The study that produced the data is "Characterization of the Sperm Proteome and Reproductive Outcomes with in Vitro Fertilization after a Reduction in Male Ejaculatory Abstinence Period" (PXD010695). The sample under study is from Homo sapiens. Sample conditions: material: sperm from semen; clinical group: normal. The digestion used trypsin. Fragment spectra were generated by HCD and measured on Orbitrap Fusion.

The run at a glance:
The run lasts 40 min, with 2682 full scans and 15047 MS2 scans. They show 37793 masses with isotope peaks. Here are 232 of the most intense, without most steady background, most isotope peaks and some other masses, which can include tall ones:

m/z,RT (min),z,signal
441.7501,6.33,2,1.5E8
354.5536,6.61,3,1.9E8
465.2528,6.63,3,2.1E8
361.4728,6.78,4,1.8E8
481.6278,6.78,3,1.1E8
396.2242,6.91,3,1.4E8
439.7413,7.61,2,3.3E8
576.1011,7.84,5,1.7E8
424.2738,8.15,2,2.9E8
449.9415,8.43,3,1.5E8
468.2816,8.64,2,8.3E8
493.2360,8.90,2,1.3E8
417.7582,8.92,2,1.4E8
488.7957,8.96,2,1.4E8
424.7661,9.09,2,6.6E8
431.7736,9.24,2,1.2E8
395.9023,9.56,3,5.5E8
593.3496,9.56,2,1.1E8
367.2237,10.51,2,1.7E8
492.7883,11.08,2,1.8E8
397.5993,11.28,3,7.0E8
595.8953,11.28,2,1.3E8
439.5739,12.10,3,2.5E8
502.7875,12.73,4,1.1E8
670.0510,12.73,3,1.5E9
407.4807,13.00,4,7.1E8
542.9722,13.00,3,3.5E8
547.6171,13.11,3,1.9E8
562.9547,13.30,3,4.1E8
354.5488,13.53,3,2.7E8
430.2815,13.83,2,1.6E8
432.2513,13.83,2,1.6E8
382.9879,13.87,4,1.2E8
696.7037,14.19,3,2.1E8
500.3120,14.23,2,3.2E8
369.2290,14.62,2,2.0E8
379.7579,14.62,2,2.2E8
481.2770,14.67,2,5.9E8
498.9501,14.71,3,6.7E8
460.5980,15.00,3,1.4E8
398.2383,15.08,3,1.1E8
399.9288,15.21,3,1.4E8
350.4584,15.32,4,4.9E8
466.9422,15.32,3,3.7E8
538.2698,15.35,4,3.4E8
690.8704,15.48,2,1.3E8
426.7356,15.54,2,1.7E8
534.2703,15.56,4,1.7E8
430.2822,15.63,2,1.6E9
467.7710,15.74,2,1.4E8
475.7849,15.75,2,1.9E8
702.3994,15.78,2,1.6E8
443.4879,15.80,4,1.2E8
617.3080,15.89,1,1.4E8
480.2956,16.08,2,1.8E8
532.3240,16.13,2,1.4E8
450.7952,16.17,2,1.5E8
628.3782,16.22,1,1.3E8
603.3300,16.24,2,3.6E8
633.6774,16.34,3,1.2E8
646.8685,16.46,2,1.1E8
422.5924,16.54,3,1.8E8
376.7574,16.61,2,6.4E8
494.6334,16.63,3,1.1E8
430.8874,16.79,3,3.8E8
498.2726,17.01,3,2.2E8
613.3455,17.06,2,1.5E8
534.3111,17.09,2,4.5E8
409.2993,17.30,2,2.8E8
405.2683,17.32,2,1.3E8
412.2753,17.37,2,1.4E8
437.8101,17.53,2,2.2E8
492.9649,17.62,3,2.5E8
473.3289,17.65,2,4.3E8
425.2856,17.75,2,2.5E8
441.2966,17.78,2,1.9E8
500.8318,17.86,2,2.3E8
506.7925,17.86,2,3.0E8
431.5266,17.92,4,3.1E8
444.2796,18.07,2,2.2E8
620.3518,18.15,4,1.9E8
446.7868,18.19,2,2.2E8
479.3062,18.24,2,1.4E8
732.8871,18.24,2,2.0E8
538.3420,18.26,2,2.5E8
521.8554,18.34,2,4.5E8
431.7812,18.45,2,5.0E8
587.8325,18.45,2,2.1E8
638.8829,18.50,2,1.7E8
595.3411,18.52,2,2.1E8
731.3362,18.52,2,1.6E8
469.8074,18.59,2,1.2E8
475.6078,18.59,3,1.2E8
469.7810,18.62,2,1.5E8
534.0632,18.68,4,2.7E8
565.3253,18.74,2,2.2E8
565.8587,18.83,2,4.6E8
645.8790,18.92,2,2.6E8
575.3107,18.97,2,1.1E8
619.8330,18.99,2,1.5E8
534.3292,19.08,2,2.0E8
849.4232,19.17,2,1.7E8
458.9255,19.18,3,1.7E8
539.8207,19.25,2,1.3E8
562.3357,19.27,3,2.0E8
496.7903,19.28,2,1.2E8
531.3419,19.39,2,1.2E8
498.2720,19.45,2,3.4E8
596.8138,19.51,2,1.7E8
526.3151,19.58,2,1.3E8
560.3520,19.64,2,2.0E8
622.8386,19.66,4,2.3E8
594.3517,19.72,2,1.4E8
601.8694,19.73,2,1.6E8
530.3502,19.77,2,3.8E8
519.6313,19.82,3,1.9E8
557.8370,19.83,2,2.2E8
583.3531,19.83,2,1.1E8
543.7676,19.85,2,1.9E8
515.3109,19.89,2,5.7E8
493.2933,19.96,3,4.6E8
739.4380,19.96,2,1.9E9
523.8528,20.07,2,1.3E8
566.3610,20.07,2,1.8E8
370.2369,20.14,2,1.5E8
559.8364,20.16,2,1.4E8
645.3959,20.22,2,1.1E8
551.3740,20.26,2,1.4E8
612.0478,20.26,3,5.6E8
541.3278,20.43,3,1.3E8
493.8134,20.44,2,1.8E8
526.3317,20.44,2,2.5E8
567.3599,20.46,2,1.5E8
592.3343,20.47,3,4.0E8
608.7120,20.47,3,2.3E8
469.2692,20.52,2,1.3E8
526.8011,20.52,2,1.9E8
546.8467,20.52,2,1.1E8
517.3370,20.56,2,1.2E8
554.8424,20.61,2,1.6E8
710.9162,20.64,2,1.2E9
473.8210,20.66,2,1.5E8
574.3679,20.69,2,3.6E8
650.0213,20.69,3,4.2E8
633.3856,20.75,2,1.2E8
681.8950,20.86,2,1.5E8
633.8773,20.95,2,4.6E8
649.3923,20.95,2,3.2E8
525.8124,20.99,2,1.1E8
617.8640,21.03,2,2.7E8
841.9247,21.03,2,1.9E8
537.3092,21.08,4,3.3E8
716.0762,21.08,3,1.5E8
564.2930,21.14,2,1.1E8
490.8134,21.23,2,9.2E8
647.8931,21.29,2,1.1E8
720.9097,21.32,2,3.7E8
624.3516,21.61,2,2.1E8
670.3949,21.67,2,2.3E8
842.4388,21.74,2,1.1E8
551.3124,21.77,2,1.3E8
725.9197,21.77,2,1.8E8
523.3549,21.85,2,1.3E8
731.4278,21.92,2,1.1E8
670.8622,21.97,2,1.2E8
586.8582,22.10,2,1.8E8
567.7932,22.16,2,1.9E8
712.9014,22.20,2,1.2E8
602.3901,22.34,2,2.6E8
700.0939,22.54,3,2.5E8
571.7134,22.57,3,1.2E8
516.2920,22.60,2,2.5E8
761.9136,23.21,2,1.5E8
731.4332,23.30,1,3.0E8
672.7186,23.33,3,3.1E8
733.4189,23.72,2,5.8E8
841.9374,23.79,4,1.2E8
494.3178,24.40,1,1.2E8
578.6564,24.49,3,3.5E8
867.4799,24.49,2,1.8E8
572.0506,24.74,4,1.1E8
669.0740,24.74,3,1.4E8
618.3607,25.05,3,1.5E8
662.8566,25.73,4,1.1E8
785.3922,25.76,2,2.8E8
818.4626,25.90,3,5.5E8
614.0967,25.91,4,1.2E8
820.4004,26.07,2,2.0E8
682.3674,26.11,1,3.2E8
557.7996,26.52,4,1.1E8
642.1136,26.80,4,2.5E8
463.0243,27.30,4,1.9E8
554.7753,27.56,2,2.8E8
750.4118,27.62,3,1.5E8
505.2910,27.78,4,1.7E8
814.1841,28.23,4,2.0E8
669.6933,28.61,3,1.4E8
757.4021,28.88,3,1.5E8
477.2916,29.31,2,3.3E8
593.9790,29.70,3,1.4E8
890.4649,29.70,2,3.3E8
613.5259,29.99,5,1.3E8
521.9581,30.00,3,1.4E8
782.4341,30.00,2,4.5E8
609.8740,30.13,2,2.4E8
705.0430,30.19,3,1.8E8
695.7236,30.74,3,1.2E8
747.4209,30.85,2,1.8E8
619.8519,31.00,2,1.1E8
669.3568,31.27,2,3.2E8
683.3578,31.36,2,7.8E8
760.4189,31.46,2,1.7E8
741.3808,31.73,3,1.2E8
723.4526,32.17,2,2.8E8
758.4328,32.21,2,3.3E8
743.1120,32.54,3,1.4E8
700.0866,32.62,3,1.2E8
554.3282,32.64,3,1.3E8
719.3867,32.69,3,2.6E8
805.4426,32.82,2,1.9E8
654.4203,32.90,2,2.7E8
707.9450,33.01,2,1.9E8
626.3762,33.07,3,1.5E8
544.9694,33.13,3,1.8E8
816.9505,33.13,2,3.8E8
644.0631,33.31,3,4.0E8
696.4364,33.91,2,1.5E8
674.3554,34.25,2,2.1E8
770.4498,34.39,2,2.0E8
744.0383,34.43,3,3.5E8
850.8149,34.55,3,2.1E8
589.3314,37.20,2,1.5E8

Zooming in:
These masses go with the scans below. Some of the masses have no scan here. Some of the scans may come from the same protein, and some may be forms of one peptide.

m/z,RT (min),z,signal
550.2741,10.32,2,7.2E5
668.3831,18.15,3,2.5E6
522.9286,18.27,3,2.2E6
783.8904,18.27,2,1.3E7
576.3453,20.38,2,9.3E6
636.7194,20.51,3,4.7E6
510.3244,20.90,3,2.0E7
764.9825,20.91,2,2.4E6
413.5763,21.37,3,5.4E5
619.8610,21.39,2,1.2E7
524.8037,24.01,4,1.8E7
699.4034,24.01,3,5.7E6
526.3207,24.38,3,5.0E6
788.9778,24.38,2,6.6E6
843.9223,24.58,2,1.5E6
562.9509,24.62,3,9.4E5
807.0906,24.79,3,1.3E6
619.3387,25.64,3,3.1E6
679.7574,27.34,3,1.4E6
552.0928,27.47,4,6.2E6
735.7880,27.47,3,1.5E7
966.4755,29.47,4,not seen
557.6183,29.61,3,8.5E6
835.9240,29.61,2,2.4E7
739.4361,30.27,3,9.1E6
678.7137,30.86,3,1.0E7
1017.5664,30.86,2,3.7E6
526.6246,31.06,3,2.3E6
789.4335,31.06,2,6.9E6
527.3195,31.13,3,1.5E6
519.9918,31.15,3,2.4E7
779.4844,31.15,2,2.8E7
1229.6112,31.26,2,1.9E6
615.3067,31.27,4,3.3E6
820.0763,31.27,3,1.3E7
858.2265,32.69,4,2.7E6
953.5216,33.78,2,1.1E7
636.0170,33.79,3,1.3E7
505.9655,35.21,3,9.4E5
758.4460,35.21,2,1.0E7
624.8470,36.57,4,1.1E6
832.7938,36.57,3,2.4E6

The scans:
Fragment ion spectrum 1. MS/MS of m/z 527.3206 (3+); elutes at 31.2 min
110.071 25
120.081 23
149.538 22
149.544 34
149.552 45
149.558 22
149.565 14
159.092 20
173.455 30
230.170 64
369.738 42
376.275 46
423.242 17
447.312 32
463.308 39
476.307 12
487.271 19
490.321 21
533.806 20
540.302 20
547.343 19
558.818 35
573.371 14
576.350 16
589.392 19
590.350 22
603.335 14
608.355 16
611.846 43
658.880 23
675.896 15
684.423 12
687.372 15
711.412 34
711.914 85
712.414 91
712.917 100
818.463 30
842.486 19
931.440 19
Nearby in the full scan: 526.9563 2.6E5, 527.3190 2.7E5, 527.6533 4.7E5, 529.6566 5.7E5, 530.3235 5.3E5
Candidate sequences: not identified

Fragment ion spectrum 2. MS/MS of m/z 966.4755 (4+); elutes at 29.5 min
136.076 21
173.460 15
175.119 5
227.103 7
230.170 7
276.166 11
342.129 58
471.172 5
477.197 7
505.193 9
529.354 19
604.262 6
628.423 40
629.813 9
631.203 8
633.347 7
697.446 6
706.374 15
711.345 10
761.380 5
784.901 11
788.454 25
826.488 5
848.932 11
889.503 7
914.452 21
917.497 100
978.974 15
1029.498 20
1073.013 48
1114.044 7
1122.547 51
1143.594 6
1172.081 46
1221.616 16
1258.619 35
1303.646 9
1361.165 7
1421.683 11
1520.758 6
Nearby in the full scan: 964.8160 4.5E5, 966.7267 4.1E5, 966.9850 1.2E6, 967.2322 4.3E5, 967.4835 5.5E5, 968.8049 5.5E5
Candidate sequences:
1) [+229.1629]-VTVVC[+57.0215]EPEDYVVVSTEMQSSESK[+229.1629]DTSLETR, probable, 90%
Annotation:
Y immonium: 136.076
y1: 175.119
int(EP): 227.103
whole tag: 230.170
y2: 276.166
int(PED): 342.129
int(EPED): 471.172
int(PEDY): 505.193
b3: 529.354
int(PEDYV): 604.262
b4: 628.423
y9^2+: 633.347
y6: 706.374
y12^2+: 784.901
b5: 788.454
y13^2+: 848.932
a6: 889.503
y14^2+: 914.452
b6: 917.497
y15^2+: 978.974
y16^2+: 1029.498
y17^2+: 1073.013
y18-NH3^2+: 1114.044
y18^2+: 1122.547
b8: 1143.594
y19^2+: 1172.081
y20^2+: 1221.616
b9: 1258.619
b10: 1421.683
b11: 1520.758

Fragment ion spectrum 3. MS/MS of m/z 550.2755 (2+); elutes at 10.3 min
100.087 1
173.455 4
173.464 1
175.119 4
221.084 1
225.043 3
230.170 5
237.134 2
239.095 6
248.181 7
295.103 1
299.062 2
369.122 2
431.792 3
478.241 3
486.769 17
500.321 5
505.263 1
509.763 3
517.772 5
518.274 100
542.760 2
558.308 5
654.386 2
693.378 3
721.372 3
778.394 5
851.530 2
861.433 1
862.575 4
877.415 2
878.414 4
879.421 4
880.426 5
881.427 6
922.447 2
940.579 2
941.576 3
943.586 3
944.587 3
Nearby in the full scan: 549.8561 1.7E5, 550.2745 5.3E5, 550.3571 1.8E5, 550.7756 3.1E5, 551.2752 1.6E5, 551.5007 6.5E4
Candidate sequences:
1) [+229.1629]-AQEYGM[+15.9949]R, probable, 90%
Annotation:
y1: 175.119
whole tag: 230.170
y4-CH4SO: 478.241
precursor-CH4SO^2+: 518.274
b3: 558.308
a4: 693.378
b4: 721.372
b5: 778.394
b6-CH4SO: 861.433

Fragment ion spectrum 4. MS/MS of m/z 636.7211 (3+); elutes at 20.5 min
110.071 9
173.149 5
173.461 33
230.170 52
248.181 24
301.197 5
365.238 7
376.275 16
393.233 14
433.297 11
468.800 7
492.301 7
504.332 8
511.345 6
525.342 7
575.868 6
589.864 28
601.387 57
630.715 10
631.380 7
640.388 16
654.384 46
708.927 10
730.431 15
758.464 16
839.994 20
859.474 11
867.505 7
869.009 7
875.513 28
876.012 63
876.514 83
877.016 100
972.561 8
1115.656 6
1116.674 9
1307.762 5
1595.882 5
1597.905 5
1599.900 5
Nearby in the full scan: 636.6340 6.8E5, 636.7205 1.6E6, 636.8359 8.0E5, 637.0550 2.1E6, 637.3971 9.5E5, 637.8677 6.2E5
Candidate sequences:
1) [+229.1629]-YVSK[+229.1629]LEEPAGK[+229.1629], confident, 99%
Annotation:
whole tag: 230.170
y4^2+: 301.197
a1: 365.238
y1: 376.275
b1: 393.233
y2: 433.297
b4^2+: 468.800
b2: 492.301
y3: 504.332
b5^2+: 525.342
b6^2+: 589.864
y4: 601.387
precursor-H2O^3+: 630.715
b7^2+: 654.384
y9^2+: 708.927
y5: 730.431
y10^2+: 758.464
y6: 859.474
y7: 972.561
b7: 1307.762

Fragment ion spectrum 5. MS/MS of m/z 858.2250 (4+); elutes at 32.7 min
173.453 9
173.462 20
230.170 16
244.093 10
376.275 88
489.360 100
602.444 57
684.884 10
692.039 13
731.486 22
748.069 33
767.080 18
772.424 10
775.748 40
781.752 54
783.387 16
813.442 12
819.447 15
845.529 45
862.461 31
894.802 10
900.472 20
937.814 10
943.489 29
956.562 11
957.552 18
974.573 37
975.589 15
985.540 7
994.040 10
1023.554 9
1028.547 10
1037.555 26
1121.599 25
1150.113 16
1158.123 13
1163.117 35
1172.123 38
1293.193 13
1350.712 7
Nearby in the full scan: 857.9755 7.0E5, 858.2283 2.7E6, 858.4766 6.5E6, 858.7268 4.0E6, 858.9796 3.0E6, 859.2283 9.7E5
Candidate sequences:
1) [+229.1629]-FYQDLK[+229.1629]DRDVTFSPATIENELIK[+229.1629], confident, 99%
Annotation:
whole tag: 230.170
int(QD): 244.093
y1: 376.275
y2: 489.360
y3: 602.444
b7^2+: 684.884
b13^3+: 692.039
y4: 731.486
b15^3+: 748.069
b16^3+: 781.752
b4: 783.387
b17^3+: 819.447
y5: 845.529
b18^3+: 862.461
b19^3+: 900.472
b20^3+: 943.489
y6-H2O: 956.562
y6-NH3: 957.552
y6: 974.573
b12^2+: 994.040
b13-H2O^2+: 1028.547
b13^2+: 1037.555
b15^2+: 1121.599
b16-H2O^2+: 1163.117
b16^2+: 1172.123
b18^2+: 1293.193

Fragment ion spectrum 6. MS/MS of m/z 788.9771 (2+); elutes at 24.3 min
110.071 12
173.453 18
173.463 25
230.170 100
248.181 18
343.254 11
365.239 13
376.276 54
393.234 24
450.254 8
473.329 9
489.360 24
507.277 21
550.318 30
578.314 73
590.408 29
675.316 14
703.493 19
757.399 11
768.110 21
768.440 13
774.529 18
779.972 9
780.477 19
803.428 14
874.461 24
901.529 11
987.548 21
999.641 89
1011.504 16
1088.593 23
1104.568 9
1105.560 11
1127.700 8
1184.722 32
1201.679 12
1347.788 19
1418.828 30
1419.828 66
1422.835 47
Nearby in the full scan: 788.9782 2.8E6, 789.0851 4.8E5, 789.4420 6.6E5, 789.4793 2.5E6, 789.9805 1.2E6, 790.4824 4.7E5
Candidate sequences:
1) [+229.1629]-YGGAPQALTLK[+229.1629], confident, 99%
Annotation:
whole tag: 230.170
a1: 365.239
y1: 376.276
b1: 393.234
b2: 450.254
y2: 489.360
b3: 507.277
a4: 550.318
b4: 578.314
y3: 590.408
y4: 703.493
y5: 774.529
precursor-H2O^2+: 779.972
b6: 803.428
b7: 874.461
b8: 987.548
y7: 999.641
b9: 1088.593
y9: 1127.700
y10: 1184.722
b10: 1201.679

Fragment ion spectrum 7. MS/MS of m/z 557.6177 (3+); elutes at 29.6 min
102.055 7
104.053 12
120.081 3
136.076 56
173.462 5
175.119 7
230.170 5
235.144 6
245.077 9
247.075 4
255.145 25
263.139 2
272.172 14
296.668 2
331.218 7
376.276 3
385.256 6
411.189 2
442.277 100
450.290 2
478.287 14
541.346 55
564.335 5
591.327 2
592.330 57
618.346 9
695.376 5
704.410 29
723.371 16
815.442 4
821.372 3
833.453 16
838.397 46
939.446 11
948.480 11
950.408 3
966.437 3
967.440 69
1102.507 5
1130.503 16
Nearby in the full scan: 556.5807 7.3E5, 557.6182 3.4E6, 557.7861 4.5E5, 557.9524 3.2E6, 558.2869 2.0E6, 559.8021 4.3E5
Candidate sequences:
1) [+229.1629]-TFNMDEYVGLPR, confident, 99%
Annotation:
E immonium: 102.055
M immonium: 104.053
F immonium: 120.081
Y immonium: 136.076
y1: 175.119
whole tag: 230.170
int(YV-CO): 235.144
int(DE): 245.077
int(MD): 247.075
y2-NH3: 255.145
int(YV): 263.139
y2: 272.172
b1: 331.218
y3: 385.256
y4: 442.277
a2: 450.290
b2: 478.287
y5: 541.346
a3: 564.335
b3: 592.330
a4: 695.376
y6: 704.410
b4: 723.371
y7-H2O: 815.442
b5-NH3: 821.372
y7: 833.453
b5: 838.397
a6: 939.446
y8: 948.480
b6-NH3: 950.408
b6: 967.440
a7: 1102.507
b7: 1130.503

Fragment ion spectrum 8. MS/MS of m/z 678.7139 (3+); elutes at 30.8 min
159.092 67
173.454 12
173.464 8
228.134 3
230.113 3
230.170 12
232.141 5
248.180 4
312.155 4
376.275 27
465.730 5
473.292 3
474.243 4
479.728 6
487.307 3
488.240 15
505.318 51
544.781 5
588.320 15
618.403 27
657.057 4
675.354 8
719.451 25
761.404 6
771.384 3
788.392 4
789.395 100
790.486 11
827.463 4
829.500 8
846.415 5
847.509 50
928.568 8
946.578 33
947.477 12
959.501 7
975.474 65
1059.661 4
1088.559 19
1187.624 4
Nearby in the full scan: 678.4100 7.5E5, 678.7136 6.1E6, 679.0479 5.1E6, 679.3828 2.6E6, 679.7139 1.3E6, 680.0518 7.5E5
Candidate sequences:
1) [+229.1629]-GSVDSNWIVGATLEK[+229.1629], confident, 99%
Annotation:
W immonium: 159.092
int(VGA): 228.134
int(GAT): 230.113
whole tag: 230.170
y1: 376.275
b3: 473.292
y2-H2O: 487.307
y2: 505.318
b4: 588.320
y3: 618.403
b5: 675.354
y4: 719.451
a6: 761.404
b6-H2O: 771.384
b6: 789.395
y5: 790.486
y6-H2O: 829.500
y6: 847.509
y7-H2O: 928.568
y7: 946.578
a7: 947.477
b7: 975.474
y8: 1059.661
b8: 1088.559
b9: 1187.624

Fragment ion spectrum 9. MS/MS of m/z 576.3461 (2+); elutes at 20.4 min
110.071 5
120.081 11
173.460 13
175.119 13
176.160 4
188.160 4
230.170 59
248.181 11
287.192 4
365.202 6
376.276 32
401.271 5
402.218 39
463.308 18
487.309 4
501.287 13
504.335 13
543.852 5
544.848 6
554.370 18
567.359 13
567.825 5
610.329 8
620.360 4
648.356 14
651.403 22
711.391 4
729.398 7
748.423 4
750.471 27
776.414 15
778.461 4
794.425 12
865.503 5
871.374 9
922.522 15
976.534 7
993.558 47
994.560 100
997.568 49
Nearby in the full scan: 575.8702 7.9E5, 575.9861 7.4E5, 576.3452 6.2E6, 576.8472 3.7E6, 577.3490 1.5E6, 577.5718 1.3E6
Candidate sequences: unknown

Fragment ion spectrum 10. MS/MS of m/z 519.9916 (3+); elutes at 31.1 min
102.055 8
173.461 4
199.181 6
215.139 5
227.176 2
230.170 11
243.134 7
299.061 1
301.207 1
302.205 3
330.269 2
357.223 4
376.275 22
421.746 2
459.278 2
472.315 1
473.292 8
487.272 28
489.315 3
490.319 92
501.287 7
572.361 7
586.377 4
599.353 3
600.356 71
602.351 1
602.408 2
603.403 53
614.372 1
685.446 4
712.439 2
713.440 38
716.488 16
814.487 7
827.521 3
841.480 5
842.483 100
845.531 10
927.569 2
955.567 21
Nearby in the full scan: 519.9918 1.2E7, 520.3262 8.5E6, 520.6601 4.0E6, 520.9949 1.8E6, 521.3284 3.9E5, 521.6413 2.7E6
Candidate sequences:
1) [+229.1629]-AGEIIEIINK[+229.1629], confident, 99%
Annotation:
E immonium: 102.055
int(II-CO): 199.181
int(EI-CO): 215.139
int(II): 227.176
whole tag: 230.170
int(EI): 243.134
b1: 301.207
y3^2+: 302.205
y1: 376.275
a3: 459.278
y2-NH3: 473.292
b3: 487.272
y2: 490.319
a4: 572.361
y3-NH3: 586.377
b4: 600.356
y3: 603.403
a5: 685.446
b5: 713.440
y4: 716.488
a6: 814.487
y5-H2O: 827.521
b6: 842.483
y5: 845.531
a7: 927.569
b7: 955.567

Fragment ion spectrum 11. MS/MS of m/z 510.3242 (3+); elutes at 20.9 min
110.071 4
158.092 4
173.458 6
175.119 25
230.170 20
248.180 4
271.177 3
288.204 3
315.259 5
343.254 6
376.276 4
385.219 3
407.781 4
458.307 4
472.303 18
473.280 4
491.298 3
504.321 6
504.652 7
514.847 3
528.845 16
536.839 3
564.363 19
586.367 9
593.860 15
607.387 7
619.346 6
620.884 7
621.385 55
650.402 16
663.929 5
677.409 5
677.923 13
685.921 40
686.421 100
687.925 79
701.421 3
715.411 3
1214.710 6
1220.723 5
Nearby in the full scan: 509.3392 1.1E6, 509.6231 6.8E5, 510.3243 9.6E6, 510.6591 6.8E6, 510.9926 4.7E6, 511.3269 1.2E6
Candidate sequences:
1) [+229.1629]-INK[+229.1629]ELANIR, confident, 99%
Annotation:
y1-NH3: 158.092
y1: 175.119
whole tag: 230.170
y2-NH3: 271.177
y2: 288.204
a1: 315.259
b1: 343.254
y3-NH3: 385.219
b3^2+: 407.781
b4^2+: 472.303
y4: 473.280
precursor-H2O^3+: 504.321
precursor-NH3^3+: 504.652
b5^2+: 528.845
y7^2+: 536.839
b6^2+: 564.363
y5: 586.367
y8^2+: 593.860
b7^2+: 621.385
b8^2+: 677.923
y6: 715.411

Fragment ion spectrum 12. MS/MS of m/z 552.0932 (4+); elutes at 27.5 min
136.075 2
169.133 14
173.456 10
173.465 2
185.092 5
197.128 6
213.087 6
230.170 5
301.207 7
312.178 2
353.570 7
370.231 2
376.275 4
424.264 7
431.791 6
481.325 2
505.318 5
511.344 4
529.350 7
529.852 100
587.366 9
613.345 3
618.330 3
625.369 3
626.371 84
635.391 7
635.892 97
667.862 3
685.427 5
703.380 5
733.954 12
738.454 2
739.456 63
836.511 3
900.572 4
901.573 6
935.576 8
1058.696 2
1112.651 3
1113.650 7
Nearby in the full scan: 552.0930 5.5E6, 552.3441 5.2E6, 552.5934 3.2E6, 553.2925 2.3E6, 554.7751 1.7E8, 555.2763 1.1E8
Candidate sequences:
1) [+229.1629]-APLDIPVPDPVK[+229.1629]EK[+229.1629], confident, 99%
Annotation:
int(PV-CO): 169.133
int(PD-CO): 185.092
int(PV): 197.128
int(PD): 213.087
whole tag: 230.170
b1: 301.207
y5^3+: 353.570
y1: 376.275
y7^3+: 424.264
y3^2+: 431.791
y4^2+: 481.325
y2: 505.318
b3: 511.344
y5^2+: 529.852
y6^2+: 587.366
b4: 626.371
y7^2+: 635.892
y8^2+: 685.427
y9^2+: 733.954
b5: 739.456
b6: 836.511
b7: 935.576
y5: 1058.696

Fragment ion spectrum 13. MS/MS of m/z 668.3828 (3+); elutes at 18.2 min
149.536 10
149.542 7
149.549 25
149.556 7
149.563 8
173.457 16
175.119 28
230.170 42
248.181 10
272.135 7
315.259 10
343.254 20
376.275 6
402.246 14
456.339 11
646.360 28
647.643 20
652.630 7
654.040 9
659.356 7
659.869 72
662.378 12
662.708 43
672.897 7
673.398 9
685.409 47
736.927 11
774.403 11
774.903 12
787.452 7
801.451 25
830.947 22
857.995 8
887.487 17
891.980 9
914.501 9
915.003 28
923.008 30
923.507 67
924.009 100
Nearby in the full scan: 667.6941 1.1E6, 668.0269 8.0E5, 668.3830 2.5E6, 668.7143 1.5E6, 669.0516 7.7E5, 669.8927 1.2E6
Candidate sequences:
1) [+229.1629]-LINDSTNK[+229.1629]QELNR, confident, 99%
Annotation:
y1: 175.119
whole tag: 230.170
y2-NH3: 272.135
a1: 315.259
b1: 343.254
y3: 402.246
b2: 456.339
y9^2+: 659.869
precursor-H2O^3+: 662.378
precursor-NH3^3+: 662.708
b8^2+: 672.897
b8^2+ iso1: 673.398
b4: 685.409
b9^2+: 736.927
y11^2+: 774.403
y11^2+ iso1: 774.903
b10^2+: 801.451
y12^2+: 830.947
b11^2+: 857.995

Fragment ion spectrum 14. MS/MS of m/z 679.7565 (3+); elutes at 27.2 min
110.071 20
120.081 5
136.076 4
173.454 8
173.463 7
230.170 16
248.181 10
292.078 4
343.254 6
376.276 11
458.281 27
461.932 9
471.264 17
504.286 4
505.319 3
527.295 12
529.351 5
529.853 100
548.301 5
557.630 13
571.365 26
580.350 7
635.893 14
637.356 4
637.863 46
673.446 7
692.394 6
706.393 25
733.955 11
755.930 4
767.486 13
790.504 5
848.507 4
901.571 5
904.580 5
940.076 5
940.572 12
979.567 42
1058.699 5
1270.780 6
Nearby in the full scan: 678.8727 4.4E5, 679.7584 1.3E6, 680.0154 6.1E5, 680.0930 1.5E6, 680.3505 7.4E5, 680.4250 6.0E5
Relative to scan 12, this peptide measures about 168.10 Da lighter. The peaks in common include that scan's y1, y2, y5, y5^2+, y7^2+ and y9^2+. Shifted by that mass: scan 12's b3 to 343.254 (b1 here), b4 to 458.281 (b2 here), b5 to 571.365 (b3 here), b7 to 767.486 (b5 here).
Candidate sequences:
1) [+229.1629]-LDIPVPDPVK[+229.1629]EK[+229.1629], confident, 99%
Annotation:
whole tag: 230.170
b1: 343.254
y1: 376.276
b2: 458.281
y2: 505.319
y5^2+: 529.853
b3: 571.365
y7^2+: 635.893
y9^2+: 733.955
b5: 767.486
b7: 979.567
y5: 1058.699
y7: 1270.780

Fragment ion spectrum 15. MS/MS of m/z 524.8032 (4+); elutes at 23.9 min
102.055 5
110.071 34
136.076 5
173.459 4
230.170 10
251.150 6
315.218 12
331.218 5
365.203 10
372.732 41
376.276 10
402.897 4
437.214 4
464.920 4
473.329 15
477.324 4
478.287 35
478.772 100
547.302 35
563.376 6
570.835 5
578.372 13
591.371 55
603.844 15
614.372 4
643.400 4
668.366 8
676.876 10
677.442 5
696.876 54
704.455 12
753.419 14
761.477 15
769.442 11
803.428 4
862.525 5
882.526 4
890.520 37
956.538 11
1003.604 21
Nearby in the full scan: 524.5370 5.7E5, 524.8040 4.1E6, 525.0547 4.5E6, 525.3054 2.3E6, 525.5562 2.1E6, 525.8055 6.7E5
Candidate sequences:
1) [+229.1629]-TFIIGELHPDDRPK[+229.1629], confident, 99%
Annotation:
E immonium: 102.055
H immonium: 110.071
whole tag: 230.170
int(LH): 251.150
y3^2+: 315.218
b1: 331.218
y7^3+: 365.203
y4^2+: 372.732
y1: 376.276
y8^3+: 402.897
int(GELH): 437.214
y10^3+: 464.920
y2: 473.329
b2: 478.287
y6^2+: 478.772
y7^2+: 547.302
a3: 563.376
b8^2+: 570.835
b3: 591.371
y8^2+: 603.844
y9^2+: 668.366
b10^2+: 676.876
y10^2+: 696.876
b4: 704.455
y11^2+: 753.419
b5: 761.477
b12-H2O^2+: 803.428
a6: 862.525
b6: 890.520
y6: 956.538
b7: 1003.604

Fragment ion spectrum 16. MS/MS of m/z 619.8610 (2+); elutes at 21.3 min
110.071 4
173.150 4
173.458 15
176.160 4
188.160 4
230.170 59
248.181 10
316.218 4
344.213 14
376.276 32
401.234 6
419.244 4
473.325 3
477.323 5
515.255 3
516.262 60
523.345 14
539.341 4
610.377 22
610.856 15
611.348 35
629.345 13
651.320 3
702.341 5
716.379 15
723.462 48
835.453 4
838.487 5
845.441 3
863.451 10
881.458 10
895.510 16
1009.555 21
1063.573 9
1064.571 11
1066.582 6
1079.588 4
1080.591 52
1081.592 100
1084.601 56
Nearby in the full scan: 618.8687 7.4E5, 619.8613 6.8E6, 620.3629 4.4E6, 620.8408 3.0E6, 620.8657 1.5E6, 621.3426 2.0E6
Candidate sequences:
1) [+229.1629]-NGDLSFK[+229.1629], confident, 99%
Annotation:
whole tag: 230.170
a1: 316.218
b1: 344.213
y1: 376.276
b2: 401.234
b3: 516.262
y2: 523.345
y3: 610.377
precursor-H2O^2+: 610.856
precursor-NH3^2+: 611.348
b4: 629.345
b5: 716.379
y4: 723.462
a6: 835.453
y5: 838.487
b6-H2O: 845.441
b6: 863.451
y6: 895.510

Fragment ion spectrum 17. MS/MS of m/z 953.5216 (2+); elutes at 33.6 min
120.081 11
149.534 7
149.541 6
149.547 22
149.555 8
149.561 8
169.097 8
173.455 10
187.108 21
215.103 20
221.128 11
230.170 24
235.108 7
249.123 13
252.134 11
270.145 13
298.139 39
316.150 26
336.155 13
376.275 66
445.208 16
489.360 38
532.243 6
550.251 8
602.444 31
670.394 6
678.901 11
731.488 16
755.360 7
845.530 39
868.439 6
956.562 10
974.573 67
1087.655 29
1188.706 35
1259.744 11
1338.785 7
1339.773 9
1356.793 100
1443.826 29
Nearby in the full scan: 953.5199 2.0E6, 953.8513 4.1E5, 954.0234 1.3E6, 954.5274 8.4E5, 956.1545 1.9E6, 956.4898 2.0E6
Compared with scan 5, the neutral mass is about 1523.84 Da lighter. Recurring here: scan 5's y1, y2, y3, y4, y5 and y6.
Candidate sequences:
1) DVTFSPATIENELIK[+229.1629], confident, 99%
Annotation:
F immonium: 120.081
int(PA): 169.097
a2: 187.108
b2: 215.103
int(TF-CO): 221.128
whole tag: 230.170
int(FS): 235.108
int(TF): 249.123
int(PAT-H2O): 252.134
int(PAT): 270.145
b3-H2O: 298.139
b3: 316.150
int(TFS): 336.155
y1: 376.275
b4-H2O: 445.208
y2: 489.360
b5-H2O: 532.243
b5: 550.251
y3: 602.444
y10-NH3^2+: 670.394
y10^2+: 678.901
y4: 731.488
y5: 845.530
y6-H2O: 956.562
y6: 974.573
y7: 1087.655
y8: 1188.706
y9: 1259.744
y10-H2O: 1338.785
y10-NH3: 1339.773
y10: 1356.793
y11: 1443.826

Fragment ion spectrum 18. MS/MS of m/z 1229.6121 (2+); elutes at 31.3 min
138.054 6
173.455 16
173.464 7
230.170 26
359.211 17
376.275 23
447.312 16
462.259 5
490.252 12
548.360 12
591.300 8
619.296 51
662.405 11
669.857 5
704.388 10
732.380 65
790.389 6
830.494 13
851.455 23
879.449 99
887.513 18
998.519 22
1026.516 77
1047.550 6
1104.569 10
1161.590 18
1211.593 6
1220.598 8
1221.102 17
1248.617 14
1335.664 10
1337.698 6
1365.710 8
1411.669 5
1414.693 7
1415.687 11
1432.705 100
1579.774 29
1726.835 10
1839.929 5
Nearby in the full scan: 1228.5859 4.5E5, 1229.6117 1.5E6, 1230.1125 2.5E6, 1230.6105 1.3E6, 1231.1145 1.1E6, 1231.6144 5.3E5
Candidate sequences:
1) [+229.1629]-EMELFFPSSGGC[+57.0215]GPANTAK[+229.1629], confident, 99%
Annotation:
whole tag: 230.170
b1: 359.211
y1: 376.275
y2: 447.312
a2: 462.259
b2: 490.252
y3: 548.360
a3: 591.300
b3: 619.296
y4: 662.405
a4: 704.388
b4: 732.380
y14^2+: 790.389
y6: 830.494
a5: 851.455
b5: 879.449
y7: 887.513
a6: 998.519
b6: 1026.516
y8: 1047.550
y9: 1104.569
y10: 1161.590
precursor-H2O^2+: 1220.598
precursor-NH3^2+: 1221.102
y11: 1248.617
y12: 1335.664
b11: 1411.669
y13-H2O: 1414.693
y13-NH3: 1415.687
y13: 1432.705
y14: 1579.774
y15: 1726.835
y16: 1839.929

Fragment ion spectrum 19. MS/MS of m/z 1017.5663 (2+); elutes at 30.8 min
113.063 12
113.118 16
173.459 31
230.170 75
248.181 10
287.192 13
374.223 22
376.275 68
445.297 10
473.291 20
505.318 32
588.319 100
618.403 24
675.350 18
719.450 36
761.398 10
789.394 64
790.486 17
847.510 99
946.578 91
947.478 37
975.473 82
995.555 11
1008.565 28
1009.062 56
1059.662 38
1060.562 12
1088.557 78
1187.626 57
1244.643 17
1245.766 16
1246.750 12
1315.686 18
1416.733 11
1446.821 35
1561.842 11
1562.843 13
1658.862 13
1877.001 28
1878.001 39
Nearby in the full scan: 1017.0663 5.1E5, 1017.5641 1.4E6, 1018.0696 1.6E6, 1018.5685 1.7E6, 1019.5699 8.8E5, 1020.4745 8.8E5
Same neutral mass as scan 8, in a different charge state and at about the same time. The peaks in common include that scan's y1, y2, y3, y4, y5, y6, y7 and y8.
Candidate sequences:
1) [+229.1629]-GSVDSNWIVGATLEK[+229.1629], confident, 99%
Annotation:
whole tag: 230.170
b1: 287.192
b2: 374.223
y1: 376.275
a3: 445.297
b3: 473.291
y2: 505.318
b4: 588.319
y3: 618.403
b5: 675.350
y4: 719.450
a6: 761.398
b6: 789.394
y5: 790.486
y6: 847.510
y7: 946.578
a7: 947.478
b7: 975.473
precursor-H2O^2+: 1008.565
precursor-NH3^2+: 1009.062
y8: 1059.662
a8: 1060.562
b8: 1088.557
b9: 1187.626
b10: 1244.643
b11: 1315.686
b12: 1416.733
y11: 1446.821
y12: 1561.842
y12 iso1: 1562.843
b14: 1658.862

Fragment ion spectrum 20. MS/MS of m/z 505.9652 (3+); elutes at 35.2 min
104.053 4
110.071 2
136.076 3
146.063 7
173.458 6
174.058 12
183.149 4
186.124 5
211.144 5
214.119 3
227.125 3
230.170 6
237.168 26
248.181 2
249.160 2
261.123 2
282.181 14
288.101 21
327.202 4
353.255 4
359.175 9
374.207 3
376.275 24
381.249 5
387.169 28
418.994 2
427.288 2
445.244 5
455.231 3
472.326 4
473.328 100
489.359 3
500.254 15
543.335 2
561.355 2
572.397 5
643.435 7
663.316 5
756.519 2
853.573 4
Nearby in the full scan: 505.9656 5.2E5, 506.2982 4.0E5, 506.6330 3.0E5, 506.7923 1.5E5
Candidate sequences:
1) [+42.0106]-MNVIYPLAVPK[+229.1629], confident, 99%
Annotation:
M immonium: 104.053
Y immonium: 136.076
a1: 146.063
b1: 174.058
int(PL-CO): 183.149
int(NV-CO): 186.124
int(PL): 211.144
int(NV): 214.119
whole tag: 230.170
y2^2+: 237.168
int(YP): 261.123
int(PLA): 282.181
b2: 288.101
int(NVI): 327.202
a3: 359.175
int(IYP): 374.207
y1: 376.275
int(PLAV): 381.249
b3: 387.169
y6^2+: 427.288
int(YPLA): 445.244
y2: 473.328
b4: 500.254
y3: 572.397
y4: 643.435
b5: 663.316
y5: 756.519
y6: 853.573

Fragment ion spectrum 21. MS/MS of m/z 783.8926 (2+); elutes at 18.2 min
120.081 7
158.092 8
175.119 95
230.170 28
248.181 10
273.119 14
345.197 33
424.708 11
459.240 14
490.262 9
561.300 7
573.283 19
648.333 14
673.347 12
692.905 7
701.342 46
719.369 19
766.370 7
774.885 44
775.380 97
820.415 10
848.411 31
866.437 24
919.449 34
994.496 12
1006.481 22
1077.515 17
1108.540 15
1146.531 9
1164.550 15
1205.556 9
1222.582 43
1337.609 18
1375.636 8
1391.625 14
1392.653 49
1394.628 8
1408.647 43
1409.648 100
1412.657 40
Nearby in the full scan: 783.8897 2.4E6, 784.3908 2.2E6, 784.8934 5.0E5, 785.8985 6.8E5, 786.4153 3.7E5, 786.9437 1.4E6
Candidate sequences:
1) [+229.1629]-DNNQFASASLDR, confident, 99%
Annotation:
F immonium: 120.081
y1-NH3: 158.092
y1: 175.119
whole tag: 230.170
y2-NH3: 273.119
b1: 345.197
b2: 459.240
y4: 490.262
y5: 561.300
b3: 573.283
y6: 648.333
a4: 673.347
b4: 701.342
y7: 719.369
precursor-H2O^2+: 774.885
precursor-NH3^2+: 775.380
a5: 820.415
b5: 848.411
y8: 866.437
b6: 919.449
y9: 994.496
b7: 1006.481
b8: 1077.515
y10: 1108.540
b9-H2O: 1146.531
b9: 1164.550
y11-NH3: 1205.556
y11: 1222.582
b11-NH3: 1375.636
b11: 1392.653

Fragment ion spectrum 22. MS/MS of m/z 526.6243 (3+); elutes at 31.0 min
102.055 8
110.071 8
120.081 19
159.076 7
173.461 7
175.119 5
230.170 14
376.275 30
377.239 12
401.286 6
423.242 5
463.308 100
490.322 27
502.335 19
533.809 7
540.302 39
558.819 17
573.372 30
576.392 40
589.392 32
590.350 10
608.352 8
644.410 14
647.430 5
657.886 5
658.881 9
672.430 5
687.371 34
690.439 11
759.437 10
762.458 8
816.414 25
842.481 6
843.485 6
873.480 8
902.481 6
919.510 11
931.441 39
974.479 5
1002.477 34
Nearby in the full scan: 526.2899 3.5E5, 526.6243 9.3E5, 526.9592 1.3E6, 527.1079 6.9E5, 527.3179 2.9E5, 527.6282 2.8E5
Candidate sequences:
1) [+229.1629]-FYFEN[+0.9840]ALSK[+229.1629], confident, 99%
Annotation:
E immonium: 102.055
F immonium: 120.081
whole tag: 230.170
y1: 376.275
b1: 377.239
y2: 463.308
b2: 540.302
y3: 576.392
y4: 647.430
b3: 687.371
y5: 762.458
b4: 816.414
b5: 931.441
a6: 974.479
b6: 1002.477

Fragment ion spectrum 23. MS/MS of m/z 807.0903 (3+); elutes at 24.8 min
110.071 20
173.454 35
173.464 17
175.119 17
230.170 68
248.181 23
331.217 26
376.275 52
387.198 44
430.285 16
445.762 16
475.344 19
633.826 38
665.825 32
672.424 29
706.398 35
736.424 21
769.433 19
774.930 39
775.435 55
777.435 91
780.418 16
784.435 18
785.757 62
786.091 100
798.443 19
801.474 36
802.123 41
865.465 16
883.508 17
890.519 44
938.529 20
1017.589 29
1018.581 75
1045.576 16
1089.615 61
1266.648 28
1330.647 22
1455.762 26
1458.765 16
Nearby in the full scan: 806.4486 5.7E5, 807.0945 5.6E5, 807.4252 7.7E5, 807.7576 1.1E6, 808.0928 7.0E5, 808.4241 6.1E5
Candidate sequences:
1) [+229.1629]-TVFEALQAPAC[+57.0215]HENM[+15.9949]VK[+229.1629], confident, 99%
Annotation:
H immonium: 110.071
whole tag: 230.170
b1: 331.217
y1: 376.275
b2: 430.285
y2: 475.344
y9-CH4SO^2+: 633.826
y9^2+: 665.825
y4-CH4SO: 672.424
b4: 706.398
y4: 736.424
b5: 777.435
precursor-CH4SO^3+: 785.757
precursor-CH4SO^3+ iso1: 786.091
y5: 865.465
b6: 890.519
y6-CH4SO: 938.529
b7: 1018.581
b8: 1089.615
y9-CH4SO: 1266.648
y9: 1330.647

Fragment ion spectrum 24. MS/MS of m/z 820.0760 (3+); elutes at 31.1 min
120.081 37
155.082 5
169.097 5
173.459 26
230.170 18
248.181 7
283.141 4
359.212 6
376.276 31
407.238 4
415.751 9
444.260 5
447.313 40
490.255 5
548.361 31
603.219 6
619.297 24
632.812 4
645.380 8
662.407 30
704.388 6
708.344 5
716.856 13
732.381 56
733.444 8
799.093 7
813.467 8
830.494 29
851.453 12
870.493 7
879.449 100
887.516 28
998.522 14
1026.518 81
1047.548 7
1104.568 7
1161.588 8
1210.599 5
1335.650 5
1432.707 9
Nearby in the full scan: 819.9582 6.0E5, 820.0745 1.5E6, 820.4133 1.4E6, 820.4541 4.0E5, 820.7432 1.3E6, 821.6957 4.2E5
Same neutral mass as scan 18, in a different charge state and at about the same time. Shared peaks include scan 18's y4, y6, y7, y8, y9, y10, y12 and y13.
Candidate sequences:
1) [+229.1629]-EMELFFPSSGGC[+57.0215]GPANTAK[+229.1629], confident, 99%
Annotation:
F immonium: 120.081
int(GP): 155.082
int(PA): 169.097
whole tag: 230.170
int(PAN): 283.141
b1: 359.212
y1: 376.276
y6-NH3^2+: 407.238
y6^2+: 415.751
y7^2+: 444.260
y2: 447.313
b2: 490.255
y3: 548.361
b3: 619.297
y4-NH3: 645.380
y4: 662.407
a4: 704.388
y13-NH3^2+: 708.344
y13^2+: 716.856
b4: 732.381
y5: 733.444
y6-NH3: 813.467
y6: 830.494
a5: 851.453
y7-NH3: 870.493
b5: 879.449
y7: 887.516
a6: 998.522
b6: 1026.518
y8: 1047.548
y9: 1104.568
y10: 1161.588
b8: 1210.599
y12: 1335.650
y13: 1432.707

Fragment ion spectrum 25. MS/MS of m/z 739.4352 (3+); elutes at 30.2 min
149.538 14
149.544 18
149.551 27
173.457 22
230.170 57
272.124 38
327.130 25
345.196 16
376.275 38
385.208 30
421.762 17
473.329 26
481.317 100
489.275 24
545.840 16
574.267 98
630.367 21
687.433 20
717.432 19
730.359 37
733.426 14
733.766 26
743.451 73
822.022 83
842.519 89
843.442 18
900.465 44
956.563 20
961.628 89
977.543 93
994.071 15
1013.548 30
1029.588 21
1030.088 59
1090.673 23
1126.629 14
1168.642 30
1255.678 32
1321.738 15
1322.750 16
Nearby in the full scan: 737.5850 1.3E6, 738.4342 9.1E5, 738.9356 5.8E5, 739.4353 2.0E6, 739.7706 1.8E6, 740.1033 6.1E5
Candidate sequences:
1) [+229.1629]-DNN[+0.9840]GVIGLLEPMK[+229.1629]K[+229.1629], probable, 95%
Annotation:
whole tag: 230.170
int(N[+0.9840]GV): 272.124
b1: 345.196
y1: 376.275
int(N[+0.9840]GVI): 385.208
y4^2+: 481.317
y5^2+: 545.840
b3: 574.267
y8^2+: 687.433
b5: 730.359
precursor-NH3^3+: 733.766
y11^2+: 822.022
b6: 843.442
b7: 900.465
y4: 961.628
b8: 1013.548
y5: 1090.673
b9: 1126.629
b10: 1255.678

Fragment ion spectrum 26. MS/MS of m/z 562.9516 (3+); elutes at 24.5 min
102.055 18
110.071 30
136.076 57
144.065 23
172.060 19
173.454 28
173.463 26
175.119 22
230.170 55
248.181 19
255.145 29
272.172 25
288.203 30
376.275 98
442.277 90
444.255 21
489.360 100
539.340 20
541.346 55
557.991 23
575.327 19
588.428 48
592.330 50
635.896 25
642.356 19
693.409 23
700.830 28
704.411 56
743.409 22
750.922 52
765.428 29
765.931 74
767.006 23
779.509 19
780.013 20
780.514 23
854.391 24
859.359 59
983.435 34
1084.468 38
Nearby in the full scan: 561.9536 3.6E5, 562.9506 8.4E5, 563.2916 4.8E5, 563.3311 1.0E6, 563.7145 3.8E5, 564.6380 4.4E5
Against scan 7, the neutral mass is about 16.00 Da heavier. Recurring here: that scan's b3, y1, y2, y4, y5 and y6. Moved by the same mass: that scan's b5 to 854.391, b6 to 983.435.
Candidate sequences:
1) [+229.1629]-TFNM[+15.9949]DEYVGLPR, confident, 99%
Annotation:
E immonium: 102.055
Y immonium: 136.076
y1: 175.119
whole tag: 230.170
y2-NH3: 255.145
y2: 272.172
y4: 442.277
y5: 541.346
b3: 592.330
y6: 704.411
b5: 854.391
b6: 983.435

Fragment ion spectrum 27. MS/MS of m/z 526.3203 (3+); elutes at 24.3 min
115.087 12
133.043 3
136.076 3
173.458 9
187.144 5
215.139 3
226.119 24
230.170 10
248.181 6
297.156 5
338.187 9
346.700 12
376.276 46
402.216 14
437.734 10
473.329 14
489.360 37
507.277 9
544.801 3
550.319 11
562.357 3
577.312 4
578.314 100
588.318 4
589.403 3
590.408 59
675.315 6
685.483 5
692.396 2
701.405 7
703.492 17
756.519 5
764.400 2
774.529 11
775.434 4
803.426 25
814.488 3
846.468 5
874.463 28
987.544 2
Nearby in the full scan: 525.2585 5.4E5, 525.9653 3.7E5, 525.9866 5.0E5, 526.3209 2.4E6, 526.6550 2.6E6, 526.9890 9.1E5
The same neutral mass as scan 6, in a different charge state and at about the same time. Recurring here: scan 6's b6, b7, b8, y1, y2, y3, y4 and y5.
Candidate sequences:
1) [+229.1629]-YGGAPQALTLK[+229.1629], confident, 99%
Annotation:
Y immonium: 136.076
int(LT-CO): 187.144
int(LT): 215.139
int(PQ): 226.119
whole tag: 230.170
int(APQ): 297.156
y1: 376.276
y2: 489.360
b3: 507.277
a4: 550.319
b4: 578.314
y3: 590.408
y4-H2O: 685.483
y4: 703.492
y5-H2O: 756.519
y5: 774.529
a6: 775.434
b6: 803.426
a7: 846.468
b7: 874.463
b8: 987.544

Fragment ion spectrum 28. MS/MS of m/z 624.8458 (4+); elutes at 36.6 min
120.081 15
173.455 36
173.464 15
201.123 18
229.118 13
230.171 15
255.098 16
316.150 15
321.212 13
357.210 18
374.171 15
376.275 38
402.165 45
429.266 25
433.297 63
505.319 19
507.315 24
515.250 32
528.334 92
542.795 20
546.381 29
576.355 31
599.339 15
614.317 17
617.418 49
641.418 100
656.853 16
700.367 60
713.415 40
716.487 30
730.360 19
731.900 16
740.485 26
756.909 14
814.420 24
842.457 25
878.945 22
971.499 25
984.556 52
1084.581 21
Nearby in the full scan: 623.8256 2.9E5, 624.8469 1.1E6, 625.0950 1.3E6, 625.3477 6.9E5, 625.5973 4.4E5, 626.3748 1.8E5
Candidate sequences:
1) [+229.1629]-AQVLVEDISDILEEHAEK[+229.1629], confident, 99%
Annotation:
int(IS): 201.123
int(VE): 229.118
whole tag: 230.171
int(DIS): 316.150
y4^2+: 357.210
y1: 376.275
b2: 429.266
y2: 505.319
b3: 528.334
y7^2+: 542.795
y3: 576.355
y8^2+: 599.339
b4: 641.418
y9^2+: 656.853
y10^2+: 700.367
y4: 713.415
b5: 740.485
y11^2+: 756.909
y12^2+: 814.420
y5: 842.457
y13^2+: 878.945
y6: 971.499
b7: 984.556
y7: 1084.581

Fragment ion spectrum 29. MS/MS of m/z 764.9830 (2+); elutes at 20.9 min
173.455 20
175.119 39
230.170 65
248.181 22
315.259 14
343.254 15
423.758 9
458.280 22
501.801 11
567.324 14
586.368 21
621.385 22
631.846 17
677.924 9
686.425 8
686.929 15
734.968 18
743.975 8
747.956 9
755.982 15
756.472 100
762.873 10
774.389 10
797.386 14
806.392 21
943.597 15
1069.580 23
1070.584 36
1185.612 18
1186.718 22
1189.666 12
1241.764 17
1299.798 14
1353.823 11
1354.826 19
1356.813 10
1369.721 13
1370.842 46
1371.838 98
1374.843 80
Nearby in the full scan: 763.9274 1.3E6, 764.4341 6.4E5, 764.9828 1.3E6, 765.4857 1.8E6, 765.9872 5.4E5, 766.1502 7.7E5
Same neutral mass as scan 11, at another charge and at about the same time. The peaks in common include scan 11's b1, b7^2+, b8^2+, y1 and y5.
Candidate sequences:
1) [+229.1629]-INK[+229.1629]ELANIR, confident, 98%
Annotation:
y1: 175.119
whole tag: 230.170
a1: 315.259
b1: 343.254
y5: 586.368
b7^2+: 621.385
b8^2+: 677.924
precursor-H2O^2+: 755.982
precursor-NH3^2+: 756.472
b4: 943.597
y8: 1186.718
b7: 1241.764

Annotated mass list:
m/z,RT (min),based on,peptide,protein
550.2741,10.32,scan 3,[+229.1629]-AQEYGM[+15.9949]R,ZMYND12
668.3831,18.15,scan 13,[+229.1629]-LINDSTNK[+229.1629]QELNR,PDILT
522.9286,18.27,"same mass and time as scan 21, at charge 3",[+229.1629]-DNNQFASASLDR,COPB2
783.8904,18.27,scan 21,[+229.1629]-DNNQFASASLDR,COPB2
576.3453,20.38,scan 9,unassigned,-
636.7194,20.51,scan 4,[+229.1629]-YVSK[+229.1629]LEEPAGK[+229.1629],PDILT
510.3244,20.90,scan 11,[+229.1629]-INK[+229.1629]ELANIR,AP2A1 (or a close relative)
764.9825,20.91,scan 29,[+229.1629]-INK[+229.1629]ELANIR,AP2A1 (or a close relative)
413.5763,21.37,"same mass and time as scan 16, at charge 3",[+229.1629]-NGDLSFK[+229.1629],GNPDA1 (or a close relative)
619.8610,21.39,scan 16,[+229.1629]-NGDLSFK[+229.1629],GNPDA1 (or a close relative)
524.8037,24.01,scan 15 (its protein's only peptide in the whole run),[+229.1629]-TFIIGELHPDDRPK[+229.1629],CYB5A (rests on one peptide)
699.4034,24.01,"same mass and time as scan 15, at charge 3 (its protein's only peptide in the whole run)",[+229.1629]-TFIIGELHPDDRPK[+229.1629],CYB5A (rests on one peptide)
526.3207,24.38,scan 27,[+229.1629]-YGGAPQALTLK[+229.1629],AP2A1
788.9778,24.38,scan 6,[+229.1629]-YGGAPQALTLK[+229.1629],AP2A1
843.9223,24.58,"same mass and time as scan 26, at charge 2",[+229.1629]-TFNM[+15.9949]DEYVGLPR,GNPDA1 (or a close relative)
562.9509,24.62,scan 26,[+229.1629]-TFNM[+15.9949]DEYVGLPR,GNPDA1 (or a close relative)
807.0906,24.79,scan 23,[+229.1629]-TVFEALQAPAC[+57.0215]HENM[+15.9949]VK[+229.1629],AP2A1
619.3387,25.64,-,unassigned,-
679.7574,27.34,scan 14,[+229.1629]-LDIPVPDPVK[+229.1629]EK[+229.1629],PSME1
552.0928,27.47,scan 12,[+229.1629]-APLDIPVPDPVK[+229.1629]EK[+229.1629],PSME1
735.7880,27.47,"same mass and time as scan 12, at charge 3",[+229.1629]-APLDIPVPDPVK[+229.1629]EK[+229.1629],PSME1
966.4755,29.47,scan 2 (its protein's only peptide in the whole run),[+229.1629]-VTVVC[+57.0215]EPEDYVVVSTEMQSSESK[+229.1629]DTSLETR,ATIC (rests on one peptide)
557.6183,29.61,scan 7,[+229.1629]-TFNMDEYVGLPR,GNPDA1 (or a close relative)
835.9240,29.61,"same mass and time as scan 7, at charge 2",[+229.1629]-TFNMDEYVGLPR,GNPDA1 (or a close relative)
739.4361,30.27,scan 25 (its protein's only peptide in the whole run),[+229.1629]-DNN[+0.9840]GVIGLLEPMK[+229.1629]K[+229.1629],RCC1 (rests on one peptide)
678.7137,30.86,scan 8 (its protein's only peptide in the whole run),[+229.1629]-GSVDSNWIVGATLEK[+229.1629],TOMM40 (rests on one peptide)
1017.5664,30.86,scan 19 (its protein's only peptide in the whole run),[+229.1629]-GSVDSNWIVGATLEK[+229.1629],TOMM40 (rests on one peptide)
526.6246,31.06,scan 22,[+229.1629]-FYFEN[+0.9840]ALSK[+229.1629],CAMK2D
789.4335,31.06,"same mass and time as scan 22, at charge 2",[+229.1629]-FYFEN[+0.9840]ALSK[+229.1629],CAMK2D
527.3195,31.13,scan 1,unassigned,-
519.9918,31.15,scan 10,[+229.1629]-AGEIIEIINK[+229.1629],NME7
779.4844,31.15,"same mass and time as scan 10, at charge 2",[+229.1629]-AGEIIEIINK[+229.1629],NME7
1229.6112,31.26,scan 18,[+229.1629]-EMELFFPSSGGC[+57.0215]GPANTAK[+229.1629],NME7
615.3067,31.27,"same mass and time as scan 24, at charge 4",[+229.1629]-EMELFFPSSGGC[+57.0215]GPANTAK[+229.1629],NME7
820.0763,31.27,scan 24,[+229.1629]-EMELFFPSSGGC[+57.0215]GPANTAK[+229.1629],NME7
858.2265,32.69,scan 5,[+229.1629]-FYQDLK[+229.1629]DRDVTFSPATIENELIK[+229.1629],MANF
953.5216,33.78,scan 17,DVTFSPATIENELIK[+229.1629],MANF
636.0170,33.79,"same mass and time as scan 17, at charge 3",DVTFSPATIENELIK[+229.1629],MANF
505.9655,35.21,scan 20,[+42.0106]-MNVIYPLAVPK[+229.1629],ZMYND12
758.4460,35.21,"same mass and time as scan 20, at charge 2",[+42.0106]-MNVIYPLAVPK[+229.1629],ZMYND12
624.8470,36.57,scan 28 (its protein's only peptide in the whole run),[+229.1629]-AQVLVEDISDILEEHAEK[+229.1629],ARHGEF16 (rests on one peptide)
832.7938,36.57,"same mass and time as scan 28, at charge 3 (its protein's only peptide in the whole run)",[+229.1629]-AQVLVEDISDILEEHAEK[+229.1629],ARHGEF16 (rests on one peptide)

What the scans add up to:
- Scans 3 and 20: 2 peptides of Zinc finger MYND domain-containing protein 12 (ZMYND12, Q9H0C1). These scans cover residues 1-11 and 326-332 of its 365 residues.
- Scans 4 and 13: 2 peptides of Protein disulfide-isomerase-like protein of the testis (PDILT, Q8N807). These scans cover residues 236-248 and 544-554 of its 584 residues.
- Scans 5 and 17: 2 peptides of Mesencephalic astrocyte-derived neurotrophic factor (MANF, P55145). These scans cover residues 40-62 of its 182 residues.
- Scans 6, 11, 23, 27 and 29: 3 peptides of AP-2 complex subunit alpha-1 (AP2A1, O95782). These scans cover residues 33-41, 482-498 and 846-856 of its 977 residues. 1 of the peptides could also come from a close relative.
- Scans 7, 16 and 26: 2 peptides of Glucosamine-6-phosphate deaminase 1 (GNPDA1, P46926). These scans cover residues 58-64 and 68-79 of its 289 residues. Each could also come from a close relative.
- Scans 10, 18 and 24: 2 peptides of Nucleoside diphosphate kinase homolog 7 (NME7, Q9Y5B8). These scans cover residues 106-115 and 217-235 of its 376 residues.
- Scans 12 and 14: 2 peptides of Proteasome activator complex subunit 1 (PSME1, Q06323). These scans cover residues 59-72 of its 249 residues.